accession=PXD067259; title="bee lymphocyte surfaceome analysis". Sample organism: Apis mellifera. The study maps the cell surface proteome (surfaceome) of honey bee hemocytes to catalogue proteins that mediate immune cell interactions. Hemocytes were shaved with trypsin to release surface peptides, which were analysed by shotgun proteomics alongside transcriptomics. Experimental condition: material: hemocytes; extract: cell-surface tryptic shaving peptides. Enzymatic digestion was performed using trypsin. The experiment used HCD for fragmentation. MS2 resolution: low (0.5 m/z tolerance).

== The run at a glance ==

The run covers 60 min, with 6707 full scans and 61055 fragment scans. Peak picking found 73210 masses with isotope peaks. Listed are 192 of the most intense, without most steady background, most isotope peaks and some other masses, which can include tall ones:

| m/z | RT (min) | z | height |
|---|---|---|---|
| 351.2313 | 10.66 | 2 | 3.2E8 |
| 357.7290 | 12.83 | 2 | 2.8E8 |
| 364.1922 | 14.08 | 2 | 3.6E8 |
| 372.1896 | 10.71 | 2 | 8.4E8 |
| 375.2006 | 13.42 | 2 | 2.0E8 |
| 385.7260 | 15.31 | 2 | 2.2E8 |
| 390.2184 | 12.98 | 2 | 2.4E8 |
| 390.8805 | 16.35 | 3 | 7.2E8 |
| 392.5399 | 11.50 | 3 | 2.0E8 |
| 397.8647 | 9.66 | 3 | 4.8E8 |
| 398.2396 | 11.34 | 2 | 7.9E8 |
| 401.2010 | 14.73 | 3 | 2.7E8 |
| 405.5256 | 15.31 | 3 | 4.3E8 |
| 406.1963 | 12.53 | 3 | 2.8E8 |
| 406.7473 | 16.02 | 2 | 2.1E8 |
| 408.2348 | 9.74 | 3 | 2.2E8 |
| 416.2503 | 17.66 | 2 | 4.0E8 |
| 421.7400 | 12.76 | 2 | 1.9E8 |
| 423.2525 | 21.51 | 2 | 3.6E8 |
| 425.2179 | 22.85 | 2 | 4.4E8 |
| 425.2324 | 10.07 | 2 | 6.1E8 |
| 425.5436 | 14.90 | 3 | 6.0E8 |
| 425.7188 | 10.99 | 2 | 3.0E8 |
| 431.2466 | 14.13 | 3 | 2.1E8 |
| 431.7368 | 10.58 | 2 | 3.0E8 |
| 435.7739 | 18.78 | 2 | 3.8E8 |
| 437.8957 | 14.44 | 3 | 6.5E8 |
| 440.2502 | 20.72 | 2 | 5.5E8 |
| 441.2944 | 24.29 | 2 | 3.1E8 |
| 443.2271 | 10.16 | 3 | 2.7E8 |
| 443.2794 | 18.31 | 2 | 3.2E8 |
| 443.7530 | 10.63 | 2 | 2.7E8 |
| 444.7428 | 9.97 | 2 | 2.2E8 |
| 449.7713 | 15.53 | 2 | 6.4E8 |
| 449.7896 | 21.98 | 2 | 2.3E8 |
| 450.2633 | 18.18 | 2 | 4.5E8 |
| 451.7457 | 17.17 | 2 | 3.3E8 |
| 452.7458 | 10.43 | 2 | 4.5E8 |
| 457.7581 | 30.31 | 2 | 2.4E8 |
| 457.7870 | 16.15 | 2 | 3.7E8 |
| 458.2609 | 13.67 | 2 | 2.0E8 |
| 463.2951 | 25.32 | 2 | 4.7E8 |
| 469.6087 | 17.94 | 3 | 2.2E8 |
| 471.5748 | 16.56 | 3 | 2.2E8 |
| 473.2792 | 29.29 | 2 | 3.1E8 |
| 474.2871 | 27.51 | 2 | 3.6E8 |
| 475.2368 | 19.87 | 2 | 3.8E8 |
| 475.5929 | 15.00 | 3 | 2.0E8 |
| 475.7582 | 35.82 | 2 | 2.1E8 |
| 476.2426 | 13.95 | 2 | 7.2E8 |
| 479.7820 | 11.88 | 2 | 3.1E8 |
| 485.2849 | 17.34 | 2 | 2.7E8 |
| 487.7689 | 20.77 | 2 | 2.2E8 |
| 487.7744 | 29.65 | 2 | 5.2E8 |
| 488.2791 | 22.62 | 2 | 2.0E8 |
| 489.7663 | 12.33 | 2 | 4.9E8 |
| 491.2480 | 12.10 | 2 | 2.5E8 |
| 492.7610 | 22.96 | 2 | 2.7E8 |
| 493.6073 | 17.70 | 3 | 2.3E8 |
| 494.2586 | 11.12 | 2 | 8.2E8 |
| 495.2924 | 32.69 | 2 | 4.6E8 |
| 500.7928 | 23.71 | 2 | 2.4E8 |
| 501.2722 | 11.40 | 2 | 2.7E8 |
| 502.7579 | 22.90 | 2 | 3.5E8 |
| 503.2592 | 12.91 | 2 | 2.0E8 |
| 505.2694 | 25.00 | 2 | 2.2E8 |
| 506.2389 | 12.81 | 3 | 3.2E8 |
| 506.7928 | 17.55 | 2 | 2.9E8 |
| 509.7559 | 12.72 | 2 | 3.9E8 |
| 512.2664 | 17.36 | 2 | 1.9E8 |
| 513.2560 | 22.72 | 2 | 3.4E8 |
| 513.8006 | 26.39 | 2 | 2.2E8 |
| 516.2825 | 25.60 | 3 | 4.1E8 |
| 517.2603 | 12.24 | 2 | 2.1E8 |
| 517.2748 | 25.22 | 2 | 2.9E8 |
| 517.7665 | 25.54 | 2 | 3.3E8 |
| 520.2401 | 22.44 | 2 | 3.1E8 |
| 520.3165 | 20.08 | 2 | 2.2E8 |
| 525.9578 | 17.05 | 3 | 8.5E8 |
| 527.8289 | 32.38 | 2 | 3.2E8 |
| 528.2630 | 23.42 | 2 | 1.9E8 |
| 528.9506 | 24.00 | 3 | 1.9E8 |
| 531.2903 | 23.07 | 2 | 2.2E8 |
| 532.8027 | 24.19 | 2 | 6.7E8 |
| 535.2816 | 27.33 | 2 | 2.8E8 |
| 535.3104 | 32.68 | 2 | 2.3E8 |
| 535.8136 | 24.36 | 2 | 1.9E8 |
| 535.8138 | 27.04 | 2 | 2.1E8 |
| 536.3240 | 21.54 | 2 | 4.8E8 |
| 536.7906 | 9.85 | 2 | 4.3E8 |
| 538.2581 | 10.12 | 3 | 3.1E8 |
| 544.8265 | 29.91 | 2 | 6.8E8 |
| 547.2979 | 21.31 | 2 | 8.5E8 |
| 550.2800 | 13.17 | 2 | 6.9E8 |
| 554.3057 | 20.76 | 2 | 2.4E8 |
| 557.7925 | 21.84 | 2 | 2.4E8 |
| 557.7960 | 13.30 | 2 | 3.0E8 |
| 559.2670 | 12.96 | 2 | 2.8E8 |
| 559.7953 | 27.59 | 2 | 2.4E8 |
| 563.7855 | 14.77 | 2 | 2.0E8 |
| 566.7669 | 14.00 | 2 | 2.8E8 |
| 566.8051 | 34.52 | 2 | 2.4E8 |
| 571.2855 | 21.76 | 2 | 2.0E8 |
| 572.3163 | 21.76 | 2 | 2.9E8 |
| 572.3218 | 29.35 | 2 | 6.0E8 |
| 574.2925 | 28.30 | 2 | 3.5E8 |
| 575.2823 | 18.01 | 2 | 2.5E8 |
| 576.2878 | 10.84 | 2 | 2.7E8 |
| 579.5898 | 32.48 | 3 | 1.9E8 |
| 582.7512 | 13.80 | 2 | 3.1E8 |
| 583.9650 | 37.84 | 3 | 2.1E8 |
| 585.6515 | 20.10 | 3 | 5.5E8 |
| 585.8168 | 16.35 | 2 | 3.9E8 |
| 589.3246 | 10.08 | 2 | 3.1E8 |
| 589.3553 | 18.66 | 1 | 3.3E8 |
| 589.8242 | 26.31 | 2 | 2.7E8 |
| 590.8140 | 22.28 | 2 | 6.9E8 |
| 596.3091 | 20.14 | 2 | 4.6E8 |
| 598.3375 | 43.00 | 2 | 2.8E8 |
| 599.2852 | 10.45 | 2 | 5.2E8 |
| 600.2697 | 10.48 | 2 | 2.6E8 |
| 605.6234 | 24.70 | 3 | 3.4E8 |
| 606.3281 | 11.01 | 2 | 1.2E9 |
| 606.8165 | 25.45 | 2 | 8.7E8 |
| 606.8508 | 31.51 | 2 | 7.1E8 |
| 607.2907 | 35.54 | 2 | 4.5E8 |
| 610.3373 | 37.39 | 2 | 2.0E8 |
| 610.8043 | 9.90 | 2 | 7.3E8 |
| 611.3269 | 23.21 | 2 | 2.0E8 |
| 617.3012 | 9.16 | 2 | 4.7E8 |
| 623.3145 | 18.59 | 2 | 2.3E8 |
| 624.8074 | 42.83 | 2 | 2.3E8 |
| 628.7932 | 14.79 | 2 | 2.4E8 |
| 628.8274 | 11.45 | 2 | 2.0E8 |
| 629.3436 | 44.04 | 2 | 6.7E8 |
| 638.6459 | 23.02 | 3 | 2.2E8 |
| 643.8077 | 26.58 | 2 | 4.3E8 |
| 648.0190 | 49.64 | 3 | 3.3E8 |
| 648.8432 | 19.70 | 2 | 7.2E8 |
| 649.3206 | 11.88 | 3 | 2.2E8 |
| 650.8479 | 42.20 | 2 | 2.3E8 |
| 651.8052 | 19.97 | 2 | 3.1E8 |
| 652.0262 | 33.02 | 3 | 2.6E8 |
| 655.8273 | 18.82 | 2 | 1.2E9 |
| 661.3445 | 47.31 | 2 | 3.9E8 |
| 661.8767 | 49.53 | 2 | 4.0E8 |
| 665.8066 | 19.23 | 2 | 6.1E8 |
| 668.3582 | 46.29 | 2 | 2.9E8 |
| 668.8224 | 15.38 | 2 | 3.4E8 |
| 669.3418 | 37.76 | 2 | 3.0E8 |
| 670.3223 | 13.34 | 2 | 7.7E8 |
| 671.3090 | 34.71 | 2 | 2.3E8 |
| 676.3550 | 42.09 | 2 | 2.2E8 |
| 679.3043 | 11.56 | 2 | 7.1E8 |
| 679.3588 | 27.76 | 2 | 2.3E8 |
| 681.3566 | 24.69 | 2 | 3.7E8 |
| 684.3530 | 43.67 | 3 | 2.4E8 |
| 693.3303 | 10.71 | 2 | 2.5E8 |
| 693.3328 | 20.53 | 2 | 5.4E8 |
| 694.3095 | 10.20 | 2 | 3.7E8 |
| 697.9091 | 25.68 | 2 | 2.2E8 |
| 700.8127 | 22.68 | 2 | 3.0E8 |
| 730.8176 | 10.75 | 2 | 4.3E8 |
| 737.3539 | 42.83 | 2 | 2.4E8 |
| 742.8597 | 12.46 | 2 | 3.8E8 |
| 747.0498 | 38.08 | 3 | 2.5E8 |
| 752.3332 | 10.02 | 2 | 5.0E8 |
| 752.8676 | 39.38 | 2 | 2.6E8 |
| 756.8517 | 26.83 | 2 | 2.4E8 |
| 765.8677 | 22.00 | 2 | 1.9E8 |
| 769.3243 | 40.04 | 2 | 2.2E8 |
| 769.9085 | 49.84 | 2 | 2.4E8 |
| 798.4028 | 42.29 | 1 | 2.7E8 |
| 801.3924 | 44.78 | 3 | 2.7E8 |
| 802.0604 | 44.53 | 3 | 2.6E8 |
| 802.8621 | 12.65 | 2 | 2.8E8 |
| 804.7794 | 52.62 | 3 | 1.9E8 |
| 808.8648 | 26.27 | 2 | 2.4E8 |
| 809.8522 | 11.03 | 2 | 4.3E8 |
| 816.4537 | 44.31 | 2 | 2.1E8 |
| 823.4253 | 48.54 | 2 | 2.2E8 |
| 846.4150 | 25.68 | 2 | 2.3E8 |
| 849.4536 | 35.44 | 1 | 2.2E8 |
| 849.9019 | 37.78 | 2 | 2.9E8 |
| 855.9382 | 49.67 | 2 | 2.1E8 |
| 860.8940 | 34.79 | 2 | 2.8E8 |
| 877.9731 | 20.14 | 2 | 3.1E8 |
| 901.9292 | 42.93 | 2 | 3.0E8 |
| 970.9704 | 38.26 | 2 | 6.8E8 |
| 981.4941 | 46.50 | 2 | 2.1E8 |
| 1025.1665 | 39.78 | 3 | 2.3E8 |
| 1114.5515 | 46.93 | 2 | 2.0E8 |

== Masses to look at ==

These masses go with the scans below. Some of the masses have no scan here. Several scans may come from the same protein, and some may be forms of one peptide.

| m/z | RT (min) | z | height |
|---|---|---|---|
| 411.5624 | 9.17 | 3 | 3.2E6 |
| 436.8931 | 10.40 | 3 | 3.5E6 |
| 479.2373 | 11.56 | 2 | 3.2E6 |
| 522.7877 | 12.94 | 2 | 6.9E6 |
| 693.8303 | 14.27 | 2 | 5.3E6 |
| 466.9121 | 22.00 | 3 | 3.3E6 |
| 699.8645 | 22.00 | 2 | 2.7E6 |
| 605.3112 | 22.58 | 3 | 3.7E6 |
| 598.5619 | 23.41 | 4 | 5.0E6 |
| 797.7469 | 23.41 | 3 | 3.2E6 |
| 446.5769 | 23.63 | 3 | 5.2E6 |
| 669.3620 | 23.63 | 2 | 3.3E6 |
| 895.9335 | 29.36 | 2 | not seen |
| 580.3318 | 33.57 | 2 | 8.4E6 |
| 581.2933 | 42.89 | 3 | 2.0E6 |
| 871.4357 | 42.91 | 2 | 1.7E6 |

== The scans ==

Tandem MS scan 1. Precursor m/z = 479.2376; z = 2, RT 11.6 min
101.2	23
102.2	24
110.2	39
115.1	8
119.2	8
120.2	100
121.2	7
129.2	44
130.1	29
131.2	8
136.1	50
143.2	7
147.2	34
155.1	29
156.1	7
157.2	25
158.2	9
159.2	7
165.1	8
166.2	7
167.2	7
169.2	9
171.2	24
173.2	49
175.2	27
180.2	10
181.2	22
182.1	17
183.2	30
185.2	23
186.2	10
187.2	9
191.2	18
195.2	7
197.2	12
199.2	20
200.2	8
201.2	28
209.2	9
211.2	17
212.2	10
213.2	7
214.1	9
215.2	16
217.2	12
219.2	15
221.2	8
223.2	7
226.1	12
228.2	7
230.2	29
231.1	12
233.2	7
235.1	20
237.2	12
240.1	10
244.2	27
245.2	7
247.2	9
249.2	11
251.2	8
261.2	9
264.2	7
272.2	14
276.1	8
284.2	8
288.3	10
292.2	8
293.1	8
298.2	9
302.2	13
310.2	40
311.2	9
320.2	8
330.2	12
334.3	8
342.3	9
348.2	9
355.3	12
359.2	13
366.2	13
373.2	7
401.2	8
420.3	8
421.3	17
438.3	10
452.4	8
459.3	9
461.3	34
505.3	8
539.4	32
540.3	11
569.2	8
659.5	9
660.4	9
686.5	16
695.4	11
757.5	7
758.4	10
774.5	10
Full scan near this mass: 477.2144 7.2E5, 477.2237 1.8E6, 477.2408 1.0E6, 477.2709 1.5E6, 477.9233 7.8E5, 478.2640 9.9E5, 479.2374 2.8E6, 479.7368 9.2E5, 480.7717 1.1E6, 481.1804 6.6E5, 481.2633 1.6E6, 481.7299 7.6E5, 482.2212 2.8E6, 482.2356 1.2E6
Annotation: 147.2 y1 +K | 310.2 y2 +Y | 438.3 y3 +Q | 539.4 y4 +T | 686.5 y5 +F | 757.5 y6 +A | 201.2 b2 +EA | 272.2 b3 +A | 129.2 y1-H2O | 292.2 y2-H2O | 183.2 b2-H2O | 401.2 b4-H2O | 102.2 a1 | 173.2 a2 | 244.2 a3 | 120.2 immonium F | 136.1 immonium Y | 540.3 y4 13C
Putative IDs: {"EAAFTQYK": "firm"}
Protein: RANBP2-like and GRIP domain-containing protein 5/6 isoform X1 (LOC726272, A0A7M7LNT8)

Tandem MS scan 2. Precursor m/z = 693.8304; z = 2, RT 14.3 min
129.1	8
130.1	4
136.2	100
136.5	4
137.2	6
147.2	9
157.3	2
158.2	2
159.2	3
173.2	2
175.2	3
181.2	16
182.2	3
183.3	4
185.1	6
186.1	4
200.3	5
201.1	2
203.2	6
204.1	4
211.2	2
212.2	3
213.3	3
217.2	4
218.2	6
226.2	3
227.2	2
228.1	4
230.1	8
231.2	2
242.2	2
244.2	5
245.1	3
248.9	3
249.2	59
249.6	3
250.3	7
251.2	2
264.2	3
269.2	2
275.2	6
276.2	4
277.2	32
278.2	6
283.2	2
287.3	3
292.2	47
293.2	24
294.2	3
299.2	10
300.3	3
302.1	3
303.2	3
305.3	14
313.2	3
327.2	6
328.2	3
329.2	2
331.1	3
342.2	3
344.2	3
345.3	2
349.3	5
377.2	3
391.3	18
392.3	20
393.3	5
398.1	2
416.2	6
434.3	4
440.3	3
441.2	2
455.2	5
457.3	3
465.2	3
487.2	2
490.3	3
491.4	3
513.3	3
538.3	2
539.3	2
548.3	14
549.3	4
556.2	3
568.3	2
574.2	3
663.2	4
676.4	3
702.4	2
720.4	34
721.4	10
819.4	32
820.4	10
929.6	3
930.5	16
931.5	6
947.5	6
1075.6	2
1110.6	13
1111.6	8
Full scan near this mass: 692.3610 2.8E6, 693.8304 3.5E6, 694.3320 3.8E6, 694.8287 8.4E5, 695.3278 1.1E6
Annotation: 147.2 y1 +K | 218.2 y2 +A | 305.3 y3 +S | 434.3 y4 +E | 548.3 y5 +N | 720.4 y7 +GD | 819.4 y8 +V | 947.5 y9 +Q | 1110.6 y10 +Y | 277.2 b2 +LY | 440.3 b3 +Y | 568.3 b4 +Q | 287.3 y3-H2O | 416.2 y4-H2O | 702.4 y7-H2O | 929.6 y9-H2O | 930.5 y9-NH3 | 249.2 a2 | 136.2 immonium Y | 549.3 y5 13C | 721.4 y7 13C | 820.4 y8 13C | 931.5 y9-NH3 13C | 1111.6 y10 13C
Putative IDs: {"LYYQVGDNESAK": "firm"}
Protein: RANBP2-like and GRIP domain-containing protein 5/6 isoform X1 (LOC726272, A0A7M7LNT8)

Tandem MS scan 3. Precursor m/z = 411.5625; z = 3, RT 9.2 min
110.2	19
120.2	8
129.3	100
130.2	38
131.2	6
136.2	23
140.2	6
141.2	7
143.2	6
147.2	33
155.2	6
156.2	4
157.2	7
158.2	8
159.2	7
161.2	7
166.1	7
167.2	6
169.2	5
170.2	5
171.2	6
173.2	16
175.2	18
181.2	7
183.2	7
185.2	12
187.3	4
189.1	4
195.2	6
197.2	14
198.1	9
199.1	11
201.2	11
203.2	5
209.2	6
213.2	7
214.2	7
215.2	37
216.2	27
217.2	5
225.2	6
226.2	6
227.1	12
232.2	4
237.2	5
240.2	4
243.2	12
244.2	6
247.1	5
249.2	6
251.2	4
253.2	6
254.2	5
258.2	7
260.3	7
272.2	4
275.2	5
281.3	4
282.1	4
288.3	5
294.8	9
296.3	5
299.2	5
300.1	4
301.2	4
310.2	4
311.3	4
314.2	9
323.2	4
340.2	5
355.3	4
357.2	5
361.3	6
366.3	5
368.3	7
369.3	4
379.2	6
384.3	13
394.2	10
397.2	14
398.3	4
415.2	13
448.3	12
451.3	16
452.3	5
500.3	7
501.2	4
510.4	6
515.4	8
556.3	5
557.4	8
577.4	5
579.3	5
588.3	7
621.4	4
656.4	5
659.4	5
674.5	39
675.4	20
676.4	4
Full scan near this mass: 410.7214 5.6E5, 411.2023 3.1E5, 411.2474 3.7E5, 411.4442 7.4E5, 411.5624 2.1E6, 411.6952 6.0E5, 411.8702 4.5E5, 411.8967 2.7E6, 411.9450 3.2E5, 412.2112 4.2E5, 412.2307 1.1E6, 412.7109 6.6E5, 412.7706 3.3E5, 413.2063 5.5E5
Annotation: 147.2 y1 +K | 260.3 y2 +I | 361.3 y3 +T | 448.3 y4 +S | 577.4 y5 +E | 674.5 y6 +P | 243.2 b2 +LE | 129.3 y1-H2O | 384.3 b7-H2O²⁺ | 215.2 a2 | 675.4 y6 13C
Putative IDs: {"LETSKPESTIK": "firm"}
Protein: RANBP2-like and GRIP domain-containing protein 5/6 isoform X1 (LOC726272, A0A7M7LNT8)

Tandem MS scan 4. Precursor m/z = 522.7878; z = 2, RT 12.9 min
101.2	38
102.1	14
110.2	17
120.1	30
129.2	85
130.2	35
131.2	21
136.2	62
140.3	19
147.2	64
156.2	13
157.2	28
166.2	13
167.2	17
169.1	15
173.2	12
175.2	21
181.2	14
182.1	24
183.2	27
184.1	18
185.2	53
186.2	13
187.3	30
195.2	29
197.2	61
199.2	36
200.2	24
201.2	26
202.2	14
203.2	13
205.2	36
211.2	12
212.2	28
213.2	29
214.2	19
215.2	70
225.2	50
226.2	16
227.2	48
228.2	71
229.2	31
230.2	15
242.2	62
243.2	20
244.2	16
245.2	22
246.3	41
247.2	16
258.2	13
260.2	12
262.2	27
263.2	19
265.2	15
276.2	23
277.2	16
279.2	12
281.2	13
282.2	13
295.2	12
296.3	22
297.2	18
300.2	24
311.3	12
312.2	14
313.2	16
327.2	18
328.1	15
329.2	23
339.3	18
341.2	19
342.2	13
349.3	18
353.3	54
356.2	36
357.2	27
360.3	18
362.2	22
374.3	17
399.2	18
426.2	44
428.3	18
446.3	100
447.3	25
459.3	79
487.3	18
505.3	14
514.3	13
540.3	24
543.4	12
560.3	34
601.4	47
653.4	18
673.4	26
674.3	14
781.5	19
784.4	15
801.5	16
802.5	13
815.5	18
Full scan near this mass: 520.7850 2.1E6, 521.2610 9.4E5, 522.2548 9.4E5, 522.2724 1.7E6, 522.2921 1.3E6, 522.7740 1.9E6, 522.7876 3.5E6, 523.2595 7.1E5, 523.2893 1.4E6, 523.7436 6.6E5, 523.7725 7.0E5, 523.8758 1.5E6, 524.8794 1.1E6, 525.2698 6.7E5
Annotation: 147.2 y1 +K | 246.3 y2 +V | 374.3 y3 +Q | 487.3 y4 +L | 601.4 y5 +N | 815.5 y7 +DV | 129.2 y1-H2O | 228.2 y2-H2O | 356.2 y3-H2O | 212.2 b2-H2O | 213.2 b2-NH3 | 327.2 b3-H2O | 540.3 b5-H2O | 653.4 b6-H2O | 781.5 b7-H2O | 101.2 a1
Putative IDs: {"QTDVNLQVK": "good"}
Protein: RANBP2-like and GRIP domain-containing protein 5/6 isoform X1 (LOC726272, A0A7M7LNT8)

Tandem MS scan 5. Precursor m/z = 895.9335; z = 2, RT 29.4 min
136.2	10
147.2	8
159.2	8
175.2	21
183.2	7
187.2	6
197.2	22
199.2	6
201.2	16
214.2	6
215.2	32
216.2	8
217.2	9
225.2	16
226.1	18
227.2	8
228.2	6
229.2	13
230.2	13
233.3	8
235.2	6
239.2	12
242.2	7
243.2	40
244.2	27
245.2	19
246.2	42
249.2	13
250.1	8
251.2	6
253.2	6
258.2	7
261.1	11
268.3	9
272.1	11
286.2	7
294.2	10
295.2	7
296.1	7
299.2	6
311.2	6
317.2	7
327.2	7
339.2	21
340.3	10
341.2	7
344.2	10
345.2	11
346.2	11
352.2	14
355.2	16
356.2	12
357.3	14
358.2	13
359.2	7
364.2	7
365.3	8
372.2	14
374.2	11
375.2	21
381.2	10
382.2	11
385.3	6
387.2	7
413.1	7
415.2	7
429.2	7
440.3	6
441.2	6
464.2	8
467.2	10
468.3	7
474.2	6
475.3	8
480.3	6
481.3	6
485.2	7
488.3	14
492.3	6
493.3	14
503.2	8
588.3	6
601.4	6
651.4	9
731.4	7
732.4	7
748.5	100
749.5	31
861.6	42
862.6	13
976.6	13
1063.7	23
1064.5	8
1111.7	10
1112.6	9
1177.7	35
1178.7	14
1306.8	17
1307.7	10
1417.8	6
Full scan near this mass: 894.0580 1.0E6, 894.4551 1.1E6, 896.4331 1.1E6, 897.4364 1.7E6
Annotation: 175.2 y1 +R | 246.2 y2 +A | 375.2 y3 +E | 488.3 y4 +L | 651.4 y5 +Y | 748.5 y6 +P | 861.6 y7 +I | 976.6 y8 +D | 1063.7 y9 +S | 1177.7 y10 +N | 1306.8 y11 +E | 243.2 b2 +EI | 357.3 b3 +N | 485.2 b4 +Q | 229.2 y2-NH3 | 731.4 y6-NH3 | 225.2 b2-H2O | 339.2 b3-H2O | 467.2 b4-H2O | 215.2 a2 | 136.2 immonium Y | 749.5 y6 13C | 862.6 y7 13C | 1064.5 y9 13C | 1178.7 y10 13C | 1307.7 y11 13C
Putative IDs: {"EINQENSDIPYLEAR": "firm"}
Protein: RANBP2-like and GRIP domain-containing protein 5/6 isoform X1 (LOC726272, A0A7M7LNT8)

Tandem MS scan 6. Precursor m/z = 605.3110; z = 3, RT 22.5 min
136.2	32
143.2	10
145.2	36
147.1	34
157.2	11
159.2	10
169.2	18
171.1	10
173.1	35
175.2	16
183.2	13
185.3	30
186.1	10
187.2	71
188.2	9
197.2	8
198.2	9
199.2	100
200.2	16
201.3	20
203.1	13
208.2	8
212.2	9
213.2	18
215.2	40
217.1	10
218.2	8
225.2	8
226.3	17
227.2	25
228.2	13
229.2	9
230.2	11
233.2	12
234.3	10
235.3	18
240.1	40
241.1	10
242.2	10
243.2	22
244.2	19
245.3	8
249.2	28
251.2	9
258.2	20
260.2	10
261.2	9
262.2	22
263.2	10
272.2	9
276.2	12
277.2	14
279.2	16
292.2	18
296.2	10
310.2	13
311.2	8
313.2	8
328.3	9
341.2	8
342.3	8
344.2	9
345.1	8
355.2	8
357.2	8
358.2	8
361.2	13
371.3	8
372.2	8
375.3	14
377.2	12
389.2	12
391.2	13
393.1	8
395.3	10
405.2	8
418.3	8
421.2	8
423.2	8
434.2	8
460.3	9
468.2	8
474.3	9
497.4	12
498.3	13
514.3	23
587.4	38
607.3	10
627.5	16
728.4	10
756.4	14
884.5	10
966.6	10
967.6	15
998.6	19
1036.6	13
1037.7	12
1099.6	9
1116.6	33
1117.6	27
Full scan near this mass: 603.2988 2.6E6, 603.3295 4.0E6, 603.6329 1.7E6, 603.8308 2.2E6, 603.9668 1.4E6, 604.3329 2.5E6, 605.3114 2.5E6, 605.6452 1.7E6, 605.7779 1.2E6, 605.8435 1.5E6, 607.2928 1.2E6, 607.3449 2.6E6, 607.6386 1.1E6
Annotation: 147.1 y1 +K | 276.2 y2 +E | 389.2 y3 +L | 1116.6 y10 | 227.2 b2 +LI | 328.3 b3 +T | 966.6 b9 | 371.3 y3-H2O | 199.2 a2 | 310.2 b3-H2O or y5²⁺ | 1117.6 y10 13C
Putative IDs: {"LITLEKPNGNDDDLEK": "fair"}
Protein: RANBP2-like and GRIP domain-containing protein 5/6 isoform X1 (LOC726272, A0A7M7LNT8), if the peptide is right

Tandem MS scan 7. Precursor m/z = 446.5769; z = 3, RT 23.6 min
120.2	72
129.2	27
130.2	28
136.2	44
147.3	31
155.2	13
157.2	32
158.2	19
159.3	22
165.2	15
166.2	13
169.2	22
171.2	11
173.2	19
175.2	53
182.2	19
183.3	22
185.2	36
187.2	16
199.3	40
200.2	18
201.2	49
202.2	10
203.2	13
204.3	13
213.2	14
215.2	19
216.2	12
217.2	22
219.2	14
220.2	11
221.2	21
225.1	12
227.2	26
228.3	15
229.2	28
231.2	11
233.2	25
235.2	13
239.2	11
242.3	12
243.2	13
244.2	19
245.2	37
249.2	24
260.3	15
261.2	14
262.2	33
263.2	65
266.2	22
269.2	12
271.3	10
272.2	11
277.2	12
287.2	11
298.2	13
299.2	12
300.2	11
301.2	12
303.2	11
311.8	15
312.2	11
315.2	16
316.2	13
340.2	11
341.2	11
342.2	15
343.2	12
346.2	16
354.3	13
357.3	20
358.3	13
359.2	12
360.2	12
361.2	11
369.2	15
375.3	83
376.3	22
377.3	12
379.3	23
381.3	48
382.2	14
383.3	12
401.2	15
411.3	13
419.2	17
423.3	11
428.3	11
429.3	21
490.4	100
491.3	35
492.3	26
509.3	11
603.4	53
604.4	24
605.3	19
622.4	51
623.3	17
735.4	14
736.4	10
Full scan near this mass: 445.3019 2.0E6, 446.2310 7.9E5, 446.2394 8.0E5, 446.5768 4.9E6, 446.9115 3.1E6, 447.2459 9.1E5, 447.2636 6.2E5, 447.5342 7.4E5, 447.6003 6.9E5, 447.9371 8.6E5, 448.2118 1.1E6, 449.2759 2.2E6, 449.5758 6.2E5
Annotation: 175.2 y1 +R | 262.2 y2 +S | 375.3 y3 +L | 490.4 y4 +D | 603.4 y5 +L | 242.3 b2 +LQ | 379.3 b3 +H | 622.4 b5 +QD | 311.8 b5²⁺ | 735.4 b6 +I | 157.2 y1-H2O | 244.2 y2-H2O | 357.3 y3-H2O | 376.3 y3 13C | 491.3 y4 13C | 604.4 y5 13C | 623.3 b5 13C
Putative IDs: {"LQHQDILDLSR": "firm"}
Protein: RANBP2-like and GRIP domain-containing protein 5/6 isoform X1 (LOC726272, A0A7M7LNT8)

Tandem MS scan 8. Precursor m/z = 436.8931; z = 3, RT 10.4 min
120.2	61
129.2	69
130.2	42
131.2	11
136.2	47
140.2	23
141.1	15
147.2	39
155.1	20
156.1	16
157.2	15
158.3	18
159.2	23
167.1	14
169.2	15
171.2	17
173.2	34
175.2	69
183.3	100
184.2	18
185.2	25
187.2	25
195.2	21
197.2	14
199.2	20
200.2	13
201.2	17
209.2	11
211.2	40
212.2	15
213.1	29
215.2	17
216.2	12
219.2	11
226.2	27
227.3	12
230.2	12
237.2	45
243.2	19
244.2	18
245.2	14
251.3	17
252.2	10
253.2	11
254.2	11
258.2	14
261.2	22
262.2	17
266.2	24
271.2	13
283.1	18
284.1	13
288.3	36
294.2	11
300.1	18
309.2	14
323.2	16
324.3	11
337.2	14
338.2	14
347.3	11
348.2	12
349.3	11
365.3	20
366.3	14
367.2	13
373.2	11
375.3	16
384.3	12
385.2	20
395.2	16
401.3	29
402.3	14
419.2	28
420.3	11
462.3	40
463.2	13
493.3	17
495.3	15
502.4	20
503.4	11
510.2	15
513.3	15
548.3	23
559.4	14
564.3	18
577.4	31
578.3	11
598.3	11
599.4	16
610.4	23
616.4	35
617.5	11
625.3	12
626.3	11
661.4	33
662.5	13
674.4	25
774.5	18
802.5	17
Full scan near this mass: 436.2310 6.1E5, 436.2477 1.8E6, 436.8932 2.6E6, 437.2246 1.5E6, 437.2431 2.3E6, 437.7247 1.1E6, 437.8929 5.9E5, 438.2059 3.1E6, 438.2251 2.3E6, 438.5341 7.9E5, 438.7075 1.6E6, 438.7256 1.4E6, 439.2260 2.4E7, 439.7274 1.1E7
Annotation: 175.2 y1 +R | 375.3 y3 +LS | 462.3 y4 +S | 577.4 y5 +D | 674.4 y6 +P | 365.3 b3 +NLH | 183.3 b3²⁺ | 493.3 b4 +Q | 564.3 b5 +A | 463.2 y4 13C | 578.3 y5 13C
Putative IDs: {"NLHQAAPDSLSR": "firm"}
Protein: RANBP2-like and GRIP domain-containing protein 5/6 isoform X1 (LOC726272, A0A7M7LNT8)

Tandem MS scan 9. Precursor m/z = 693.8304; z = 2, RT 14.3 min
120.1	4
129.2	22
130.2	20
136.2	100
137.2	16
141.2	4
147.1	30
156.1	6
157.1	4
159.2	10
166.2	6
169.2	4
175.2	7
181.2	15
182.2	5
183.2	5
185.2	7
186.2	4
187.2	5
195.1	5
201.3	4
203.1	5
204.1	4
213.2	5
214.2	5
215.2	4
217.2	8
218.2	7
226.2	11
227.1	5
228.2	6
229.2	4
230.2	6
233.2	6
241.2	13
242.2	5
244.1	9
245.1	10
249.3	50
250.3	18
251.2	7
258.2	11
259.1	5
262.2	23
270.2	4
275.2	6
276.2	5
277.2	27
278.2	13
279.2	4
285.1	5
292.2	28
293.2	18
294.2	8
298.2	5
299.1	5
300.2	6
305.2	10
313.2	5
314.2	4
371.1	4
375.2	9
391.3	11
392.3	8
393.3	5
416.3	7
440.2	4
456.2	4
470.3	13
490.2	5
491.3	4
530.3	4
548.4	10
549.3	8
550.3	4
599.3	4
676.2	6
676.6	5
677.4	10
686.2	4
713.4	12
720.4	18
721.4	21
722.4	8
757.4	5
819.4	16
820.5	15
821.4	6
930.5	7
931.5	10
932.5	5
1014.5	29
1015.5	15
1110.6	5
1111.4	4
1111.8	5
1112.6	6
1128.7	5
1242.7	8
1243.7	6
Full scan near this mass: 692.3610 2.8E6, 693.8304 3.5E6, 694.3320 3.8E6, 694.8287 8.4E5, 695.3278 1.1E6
Same precursor as scan 2 and at about the same time. Recurring here: that scan's b2, b3, y1, y3, y5, y7, y8 and y10.
Annotation: 147.1 y1 +K | 305.2 y3 +SA | 548.4 y5 +NE | 720.4 y7 +GD | 819.4 y8 +V | 1110.6 y10 +YQ | 277.2 b2 +LY | 440.2 b3 +Y | 129.2 y1-H2O | 416.3 y4-H2O | 530.3 y5-H2O | 930.5 y9-NH3 | 249.3 a2 | 136.2 immonium Y | 1111.4 y10 13C
Putative IDs: {"LYYQVGDNESAK": "firm"}
Protein: RANBP2-like and GRIP domain-containing protein 5/6 isoform X1 (LOC726272, A0A7M7LNT8)

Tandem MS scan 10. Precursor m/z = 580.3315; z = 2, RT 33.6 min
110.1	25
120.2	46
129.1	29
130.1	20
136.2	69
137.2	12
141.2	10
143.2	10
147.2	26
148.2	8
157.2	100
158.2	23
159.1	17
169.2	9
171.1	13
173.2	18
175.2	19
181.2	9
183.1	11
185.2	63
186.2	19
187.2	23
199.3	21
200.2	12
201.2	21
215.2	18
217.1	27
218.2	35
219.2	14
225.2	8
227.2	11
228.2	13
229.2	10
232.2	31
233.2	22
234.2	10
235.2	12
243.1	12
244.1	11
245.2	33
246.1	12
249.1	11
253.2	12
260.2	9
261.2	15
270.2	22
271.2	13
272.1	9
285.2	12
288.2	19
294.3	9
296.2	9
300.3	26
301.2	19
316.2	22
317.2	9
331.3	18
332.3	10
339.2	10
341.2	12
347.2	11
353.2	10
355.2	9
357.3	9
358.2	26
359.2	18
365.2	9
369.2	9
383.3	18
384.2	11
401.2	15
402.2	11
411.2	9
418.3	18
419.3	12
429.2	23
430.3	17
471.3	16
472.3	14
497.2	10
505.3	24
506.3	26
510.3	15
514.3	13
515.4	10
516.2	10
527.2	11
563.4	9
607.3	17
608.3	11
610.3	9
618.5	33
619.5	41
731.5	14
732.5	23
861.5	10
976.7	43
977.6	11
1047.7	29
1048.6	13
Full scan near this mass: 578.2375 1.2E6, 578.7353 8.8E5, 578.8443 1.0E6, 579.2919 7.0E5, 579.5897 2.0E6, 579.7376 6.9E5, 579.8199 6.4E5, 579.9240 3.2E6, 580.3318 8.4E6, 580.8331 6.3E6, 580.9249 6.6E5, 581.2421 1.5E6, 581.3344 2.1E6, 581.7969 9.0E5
Annotation: 147.2 y1 +K | 218.2 y2 +A | 331.3 y3 +I | 418.3 y4 +S | 505.3 y5 +S | 618.5 y6 +I | 731.5 y7 +I | 185.2 b2 +LA | 300.3 b3 +D | 429.2 b4 +E | 129.1 y1-H2O | 411.2 b4-H2O | 157.2 a2 | 401.2 a4
Putative IDs: {"LADEIISSIAK": "firm"}
Protein: RANBP2-like and GRIP domain-containing protein 5/6 isoform X1 (LOC726272, A0A7M7LNT8)

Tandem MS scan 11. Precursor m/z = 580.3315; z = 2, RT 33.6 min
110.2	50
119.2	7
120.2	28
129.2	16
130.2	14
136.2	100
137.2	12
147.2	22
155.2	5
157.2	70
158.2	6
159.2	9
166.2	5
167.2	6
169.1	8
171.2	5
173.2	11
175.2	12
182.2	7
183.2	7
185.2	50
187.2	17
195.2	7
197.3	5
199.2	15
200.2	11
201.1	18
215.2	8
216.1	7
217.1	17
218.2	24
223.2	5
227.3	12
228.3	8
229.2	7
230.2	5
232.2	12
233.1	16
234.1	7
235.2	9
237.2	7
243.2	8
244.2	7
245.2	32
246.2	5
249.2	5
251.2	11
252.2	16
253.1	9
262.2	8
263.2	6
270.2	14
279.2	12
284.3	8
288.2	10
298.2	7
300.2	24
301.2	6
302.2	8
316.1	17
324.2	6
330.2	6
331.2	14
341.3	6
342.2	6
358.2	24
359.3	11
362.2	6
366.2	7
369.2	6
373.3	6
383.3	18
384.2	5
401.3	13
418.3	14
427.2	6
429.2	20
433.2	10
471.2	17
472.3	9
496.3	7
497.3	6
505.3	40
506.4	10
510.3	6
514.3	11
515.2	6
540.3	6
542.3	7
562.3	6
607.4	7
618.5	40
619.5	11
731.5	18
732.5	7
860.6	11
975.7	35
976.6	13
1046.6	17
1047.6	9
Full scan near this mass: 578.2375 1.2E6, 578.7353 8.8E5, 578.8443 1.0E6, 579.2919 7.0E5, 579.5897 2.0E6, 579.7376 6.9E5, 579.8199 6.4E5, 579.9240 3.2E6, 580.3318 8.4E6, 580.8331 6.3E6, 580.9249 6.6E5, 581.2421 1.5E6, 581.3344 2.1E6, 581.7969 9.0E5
The same precursor as scan 10 and at about the same time. The peaks in common include that scan's b4, y1, y2, y3, y4, y5, y6 and y7.
Annotation: 147.2 y1 +K | 218.2 y2 +A | 331.2 y3 +I | 418.3 y4 +S | 505.3 y5 +S | 618.5 y6 +I | 731.5 y7 +I | 366.2 y7²⁺ | 860.6 y8 +E | 975.7 y9 +D | 1046.6 y10 +A | 185.2 b2 +LA | 300.2 b3 +D | 429.2 b4 +E | 542.3 b5 +I | 129.2 y1-H2O | 201.1 y2-NH3 | 167.2 b2-H2O | 157.2 a2 | 514.3 a5 | 401.3 a4 or y4-NH3 | 506.4 y5 13C | 619.5 y6 13C | 732.5 y7 13C | 976.6 y9 13C | 1047.6 y10 13C
Putative IDs: {"LADEIISSIAK": "firm"}
Protein: RANBP2-like and GRIP domain-containing protein 5/6 isoform X1 (LOC726272, A0A7M7LNT8)

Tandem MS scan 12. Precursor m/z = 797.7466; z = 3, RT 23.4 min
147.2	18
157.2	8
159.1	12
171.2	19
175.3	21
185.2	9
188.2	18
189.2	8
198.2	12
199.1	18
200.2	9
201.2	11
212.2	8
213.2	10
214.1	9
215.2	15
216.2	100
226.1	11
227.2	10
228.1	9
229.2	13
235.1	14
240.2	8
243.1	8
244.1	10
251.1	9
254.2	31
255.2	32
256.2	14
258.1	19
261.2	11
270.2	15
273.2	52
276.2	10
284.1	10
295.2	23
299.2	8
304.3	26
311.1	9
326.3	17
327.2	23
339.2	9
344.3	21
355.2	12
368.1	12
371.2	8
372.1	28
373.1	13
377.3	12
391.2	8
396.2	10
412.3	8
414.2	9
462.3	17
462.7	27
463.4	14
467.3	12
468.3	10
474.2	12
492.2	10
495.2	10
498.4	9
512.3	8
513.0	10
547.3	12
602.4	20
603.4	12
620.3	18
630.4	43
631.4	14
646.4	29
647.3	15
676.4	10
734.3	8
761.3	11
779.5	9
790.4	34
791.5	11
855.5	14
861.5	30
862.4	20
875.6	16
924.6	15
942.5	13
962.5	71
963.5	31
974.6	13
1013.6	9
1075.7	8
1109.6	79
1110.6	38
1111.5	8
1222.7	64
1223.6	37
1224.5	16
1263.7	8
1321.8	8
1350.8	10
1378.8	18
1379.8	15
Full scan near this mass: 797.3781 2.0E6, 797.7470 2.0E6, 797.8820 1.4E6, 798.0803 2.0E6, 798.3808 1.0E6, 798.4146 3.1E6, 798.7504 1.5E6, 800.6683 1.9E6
Annotation: 147.2 y1 +K | 276.2 y2 +E | 377.3 y3 +T | 492.2 y4 +D | 620.3 y5 +Q | 790.4 y7 +GI | 861.5 y8 +A | 974.6 y9 +I | 1075.7 y10 +T | 1263.7 y12 +TS | 1350.8 y13 +S | 254.2 b2 +RP | 462.3 b4 +HA | 630.4 b6 +PA | 855.5 b9 +PGA | 942.5 b10 +S | 258.1 y2-H2O | 474.2 y4-H2O | 924.6 b10-H2O | 1013.6 a11 | 602.4 a6 or y5-H2O | 631.4 b6 13C | 791.5 y7 13C | 862.4 y8 13C
Putative IDs: {"RPHAPAPGASVSTSTIAGIQDTEK": "firm"}
Protein: RANBP2-like and GRIP domain-containing protein 5/6 isoform X1 (LOC726272, A0A7M7LNT8)

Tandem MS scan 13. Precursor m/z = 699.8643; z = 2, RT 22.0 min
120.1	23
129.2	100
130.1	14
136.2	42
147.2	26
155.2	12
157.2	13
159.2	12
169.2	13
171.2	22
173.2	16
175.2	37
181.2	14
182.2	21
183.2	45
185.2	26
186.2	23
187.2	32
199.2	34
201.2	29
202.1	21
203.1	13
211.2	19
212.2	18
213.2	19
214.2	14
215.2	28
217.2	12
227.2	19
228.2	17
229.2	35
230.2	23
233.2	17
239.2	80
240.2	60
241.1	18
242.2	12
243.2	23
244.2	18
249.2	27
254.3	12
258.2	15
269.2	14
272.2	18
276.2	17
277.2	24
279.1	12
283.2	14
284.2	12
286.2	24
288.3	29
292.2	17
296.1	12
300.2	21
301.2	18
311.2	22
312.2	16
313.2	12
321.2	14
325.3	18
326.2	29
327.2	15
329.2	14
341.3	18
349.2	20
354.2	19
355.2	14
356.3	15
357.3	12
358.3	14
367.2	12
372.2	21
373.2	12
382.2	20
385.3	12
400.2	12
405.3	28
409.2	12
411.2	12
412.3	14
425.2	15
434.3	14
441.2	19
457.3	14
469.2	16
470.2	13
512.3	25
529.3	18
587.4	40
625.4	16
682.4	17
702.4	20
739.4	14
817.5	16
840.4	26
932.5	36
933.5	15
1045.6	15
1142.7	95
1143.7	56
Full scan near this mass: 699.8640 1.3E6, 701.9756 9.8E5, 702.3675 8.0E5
Annotation: 175.2 y1 +R | 288.3 y2 +L | 587.4 y5 +LGE | 702.4 y6 +D | 817.5 y7 +D | 932.5 y8 +D | 1045.6 y9 +L | 1142.7 y10 +P | 354.2 b3 +QKP | 157.2 y1-H2O | 457.3 y4-NH3 | 239.2 b2-H2O | 229.2 a2 | 326.2 a3 | 933.5 y8 13C | 1143.7 y10 13C
Putative IDs: {"QKPLDDDLGELR": "firm"}
Protein: RANBP2-like and GRIP domain-containing protein 5/6 isoform X1 (LOC726272, A0A7M7LNT8)

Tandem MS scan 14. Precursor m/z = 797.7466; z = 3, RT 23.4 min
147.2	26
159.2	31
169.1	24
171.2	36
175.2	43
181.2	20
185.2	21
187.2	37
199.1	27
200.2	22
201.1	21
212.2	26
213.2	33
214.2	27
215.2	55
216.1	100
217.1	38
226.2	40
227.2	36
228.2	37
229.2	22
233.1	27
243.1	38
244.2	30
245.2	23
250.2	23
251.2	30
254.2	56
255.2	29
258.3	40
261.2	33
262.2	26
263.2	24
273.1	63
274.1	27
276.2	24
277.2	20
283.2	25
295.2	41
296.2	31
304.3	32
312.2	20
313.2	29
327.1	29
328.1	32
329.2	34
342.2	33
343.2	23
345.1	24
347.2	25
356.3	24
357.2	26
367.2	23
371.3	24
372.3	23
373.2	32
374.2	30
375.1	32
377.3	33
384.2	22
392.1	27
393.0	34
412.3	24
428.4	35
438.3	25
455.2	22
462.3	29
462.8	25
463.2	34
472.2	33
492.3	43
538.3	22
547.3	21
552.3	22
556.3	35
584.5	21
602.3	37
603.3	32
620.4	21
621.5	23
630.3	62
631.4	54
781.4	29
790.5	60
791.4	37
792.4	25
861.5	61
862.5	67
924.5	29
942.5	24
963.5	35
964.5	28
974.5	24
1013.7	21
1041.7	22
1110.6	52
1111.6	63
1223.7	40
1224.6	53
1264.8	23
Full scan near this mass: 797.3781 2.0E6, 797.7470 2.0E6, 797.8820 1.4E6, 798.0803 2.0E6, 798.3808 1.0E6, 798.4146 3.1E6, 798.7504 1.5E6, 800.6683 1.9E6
The same precursor as scan 12 and at about the same time. Recurring here: that scan's y1, y2, y3, y4, y5, y7, y8 and y9.
Annotation: 147.2 y1 +K | 276.2 y2 +E | 377.3 y3 +T | 492.3 y4 +D | 620.4 y5 +Q | 367.2 y6²⁺ +I | 790.5 y7 +G | 861.5 y8 +A | 974.5 y9 +I | 538.3 y10²⁺ +T | 254.2 b2 +RP | 462.3 b4 +HA | 630.3 b6 +PA | 393.0 b8²⁺ +PG | 428.4 b9²⁺ +A | 942.5 b10 +S | 1041.7 b11 +V | 924.5 b10-H2O | 226.2 a2 | 791.4 y7 13C
Putative IDs: {"RPHAPAPGASVSTSTIAGIQDTEK": "firm"}
Protein: RANBP2-like and GRIP domain-containing protein 5/6 isoform X1 (LOC726272, A0A7M7LNT8)

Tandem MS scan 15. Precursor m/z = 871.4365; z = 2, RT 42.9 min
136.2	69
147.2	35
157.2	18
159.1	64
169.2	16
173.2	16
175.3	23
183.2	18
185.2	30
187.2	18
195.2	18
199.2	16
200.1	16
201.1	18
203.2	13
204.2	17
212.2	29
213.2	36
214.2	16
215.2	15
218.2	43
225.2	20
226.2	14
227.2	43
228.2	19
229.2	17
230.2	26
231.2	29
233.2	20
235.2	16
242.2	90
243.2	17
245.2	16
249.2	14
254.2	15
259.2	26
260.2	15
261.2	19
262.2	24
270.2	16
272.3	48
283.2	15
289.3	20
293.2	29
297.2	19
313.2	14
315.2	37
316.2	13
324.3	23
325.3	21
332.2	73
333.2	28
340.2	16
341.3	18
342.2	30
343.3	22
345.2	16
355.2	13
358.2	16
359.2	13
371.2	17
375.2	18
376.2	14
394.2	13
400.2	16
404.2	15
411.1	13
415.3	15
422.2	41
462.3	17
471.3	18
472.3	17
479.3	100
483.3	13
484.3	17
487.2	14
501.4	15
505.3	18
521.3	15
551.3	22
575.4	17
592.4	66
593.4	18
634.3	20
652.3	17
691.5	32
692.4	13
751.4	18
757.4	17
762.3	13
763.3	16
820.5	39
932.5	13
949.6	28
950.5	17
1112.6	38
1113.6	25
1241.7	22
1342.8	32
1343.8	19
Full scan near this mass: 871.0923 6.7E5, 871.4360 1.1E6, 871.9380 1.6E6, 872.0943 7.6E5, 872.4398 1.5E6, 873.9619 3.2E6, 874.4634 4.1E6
Annotation: 147.2 y1 +K | 218.2 y2 +A | 332.2 y3 +N | 479.3 y4 +F | 592.4 y5 +L | 691.5 y6 +V | 820.5 y7 +E | 949.6 y8 +E | 1112.6 y9 +Y | 1241.7 y10 +E | 1342.8 y11 +T | 159.1 b2 +SA | 272.3 b3 +L | 400.2 b4 +Q | 501.4 b5 +T | 201.1 y2-NH3 | 315.2 y3-NH3 | 462.3 y4-NH3 | 575.4 y5-NH3 | 254.2 b3-H2O | 483.3 b5-H2O | 484.3 b5-NH3 | 136.2 immonium Y | 593.4 y5 13C | 692.4 y6 13C | 950.5 y8 13C | 1113.6 y9 13C | 1343.8 y11 13C
Putative IDs: {"SALQTEYEEVLFNAK": "firm"}
Protein: RANBP2-like and GRIP domain-containing protein 5/6 isoform X1 (LOC726272, A0A7M7LNT8)

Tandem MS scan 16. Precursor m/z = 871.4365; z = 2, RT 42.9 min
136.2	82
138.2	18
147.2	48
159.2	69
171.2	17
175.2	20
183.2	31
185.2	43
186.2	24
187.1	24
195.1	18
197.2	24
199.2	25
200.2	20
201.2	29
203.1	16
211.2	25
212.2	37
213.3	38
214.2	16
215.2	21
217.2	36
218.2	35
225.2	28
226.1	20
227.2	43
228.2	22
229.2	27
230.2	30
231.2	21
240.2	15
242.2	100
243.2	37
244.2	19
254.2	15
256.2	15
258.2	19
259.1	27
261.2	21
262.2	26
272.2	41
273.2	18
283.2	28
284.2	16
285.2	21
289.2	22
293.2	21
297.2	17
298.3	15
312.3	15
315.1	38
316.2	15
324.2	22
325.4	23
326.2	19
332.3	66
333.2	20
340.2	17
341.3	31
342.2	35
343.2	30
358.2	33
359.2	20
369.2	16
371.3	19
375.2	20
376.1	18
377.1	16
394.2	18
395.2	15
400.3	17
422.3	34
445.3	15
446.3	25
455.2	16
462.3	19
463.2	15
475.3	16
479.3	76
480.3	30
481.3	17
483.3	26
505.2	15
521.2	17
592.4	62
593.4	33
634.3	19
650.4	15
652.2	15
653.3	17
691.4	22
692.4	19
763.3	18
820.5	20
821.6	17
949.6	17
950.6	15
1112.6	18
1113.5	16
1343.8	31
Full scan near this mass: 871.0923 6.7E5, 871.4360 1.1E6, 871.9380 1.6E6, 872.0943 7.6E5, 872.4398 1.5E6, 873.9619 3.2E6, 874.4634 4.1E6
Same precursor as scan 15 and at about the same time. Shared peaks include that scan's y1, y3, y4, y5, y6, y7, y8 and y9.
Annotation: 147.2 y1 +K | 332.3 y3 +NA | 479.3 y4 +F | 592.4 y5 +L | 691.4 y6 +V | 820.5 y7 +E | 949.6 y8 +E | 1112.6 y9 +Y | 159.2 b2 +SA | 272.2 b3 +L | 400.3 b4 +Q | 201.2 y2-NH3 | 462.3 y4-NH3 | 254.2 b3-H2O | 483.3 b5-H2O | 136.2 immonium Y | 480.3 y4 13C
Putative IDs: {"SALQTEYEEVLFNAK": "firm"}
Protein: RANBP2-like and GRIP domain-containing protein 5/6 isoform X1 (LOC726272, A0A7M7LNT8)

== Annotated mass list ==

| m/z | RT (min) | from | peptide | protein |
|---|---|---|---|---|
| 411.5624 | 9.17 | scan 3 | LETSKPESTIK | RANBP2-like and GRIP domain-containing protein 5/6 isoform X1 (A0A7M7LNT8) |
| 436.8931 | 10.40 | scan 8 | NLHQAAPDSLSR | RANBP2-like and GRIP domain-containing protein 5/6 isoform X1 (A0A7M7LNT8) |
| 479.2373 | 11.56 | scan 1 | EAAFTQYK | RANBP2-like and GRIP domain-containing protein 5/6 isoform X1 (A0A7M7LNT8) |
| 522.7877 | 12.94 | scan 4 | QTDVNLQVK | RANBP2-like and GRIP domain-containing protein 5/6 isoform X1 (A0A7M7LNT8) |
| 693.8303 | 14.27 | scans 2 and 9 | LYYQVGDNESAK | RANBP2-like and GRIP domain-containing protein 5/6 isoform X1 (A0A7M7LNT8) |
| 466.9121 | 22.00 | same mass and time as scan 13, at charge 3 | QKPLDDDLGELR | RANBP2-like and GRIP domain-containing protein 5/6 isoform X1 (A0A7M7LNT8) |
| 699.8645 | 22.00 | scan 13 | QKPLDDDLGELR | RANBP2-like and GRIP domain-containing protein 5/6 isoform X1 (A0A7M7LNT8) |
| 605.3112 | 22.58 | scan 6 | LITLEKPNGNDDDLEK (uncertain) | RANBP2-like and GRIP domain-containing protein 5/6 isoform X1 (A0A7M7LNT8), if the peptide is right |
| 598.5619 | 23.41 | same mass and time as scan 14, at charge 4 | RPHAPAPGASVSTSTIAGIQDTEK | RANBP2-like and GRIP domain-containing protein 5/6 isoform X1 (A0A7M7LNT8) |
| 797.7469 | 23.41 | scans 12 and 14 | RPHAPAPGASVSTSTIAGIQDTEK | RANBP2-like and GRIP domain-containing protein 5/6 isoform X1 (A0A7M7LNT8) |
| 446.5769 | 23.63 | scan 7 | LQHQDILDLSR | RANBP2-like and GRIP domain-containing protein 5/6 isoform X1 (A0A7M7LNT8) |
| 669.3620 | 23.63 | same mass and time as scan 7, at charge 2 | LQHQDILDLSR | RANBP2-like and GRIP domain-containing protein 5/6 isoform X1 (A0A7M7LNT8) |
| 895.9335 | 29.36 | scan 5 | EINQENSDIPYLEAR | RANBP2-like and GRIP domain-containing protein 5/6 isoform X1 (A0A7M7LNT8) |
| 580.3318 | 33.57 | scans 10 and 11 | LADEIISSIAK | RANBP2-like and GRIP domain-containing protein 5/6 isoform X1 (A0A7M7LNT8) |
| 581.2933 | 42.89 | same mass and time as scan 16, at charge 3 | SALQTEYEEVLFNAK | RANBP2-like and GRIP domain-containing protein 5/6 isoform X1 (A0A7M7LNT8) |
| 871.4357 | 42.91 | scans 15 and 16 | SALQTEYEEVLFNAK | RANBP2-like and GRIP domain-containing protein 5/6 isoform X1 (A0A7M7LNT8) |

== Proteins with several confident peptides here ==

- Scans 1, 2, 3, 4, 5, 7, 8, 9, 10, 11, 12, 13, 14, 15 and 16: 11 peptides of RANBP2-like and GRIP domain-containing protein 5/6 isoform X1 (LOC726272, A0A7M7LNT8). These scans cover residues 35-46, 77-84, 165-173, 488-499, 561-572, 611-625, 713-723, 852-862, 1056-1066 and 1510-1548 of its 2800 residues. Scan 6 may belong here too.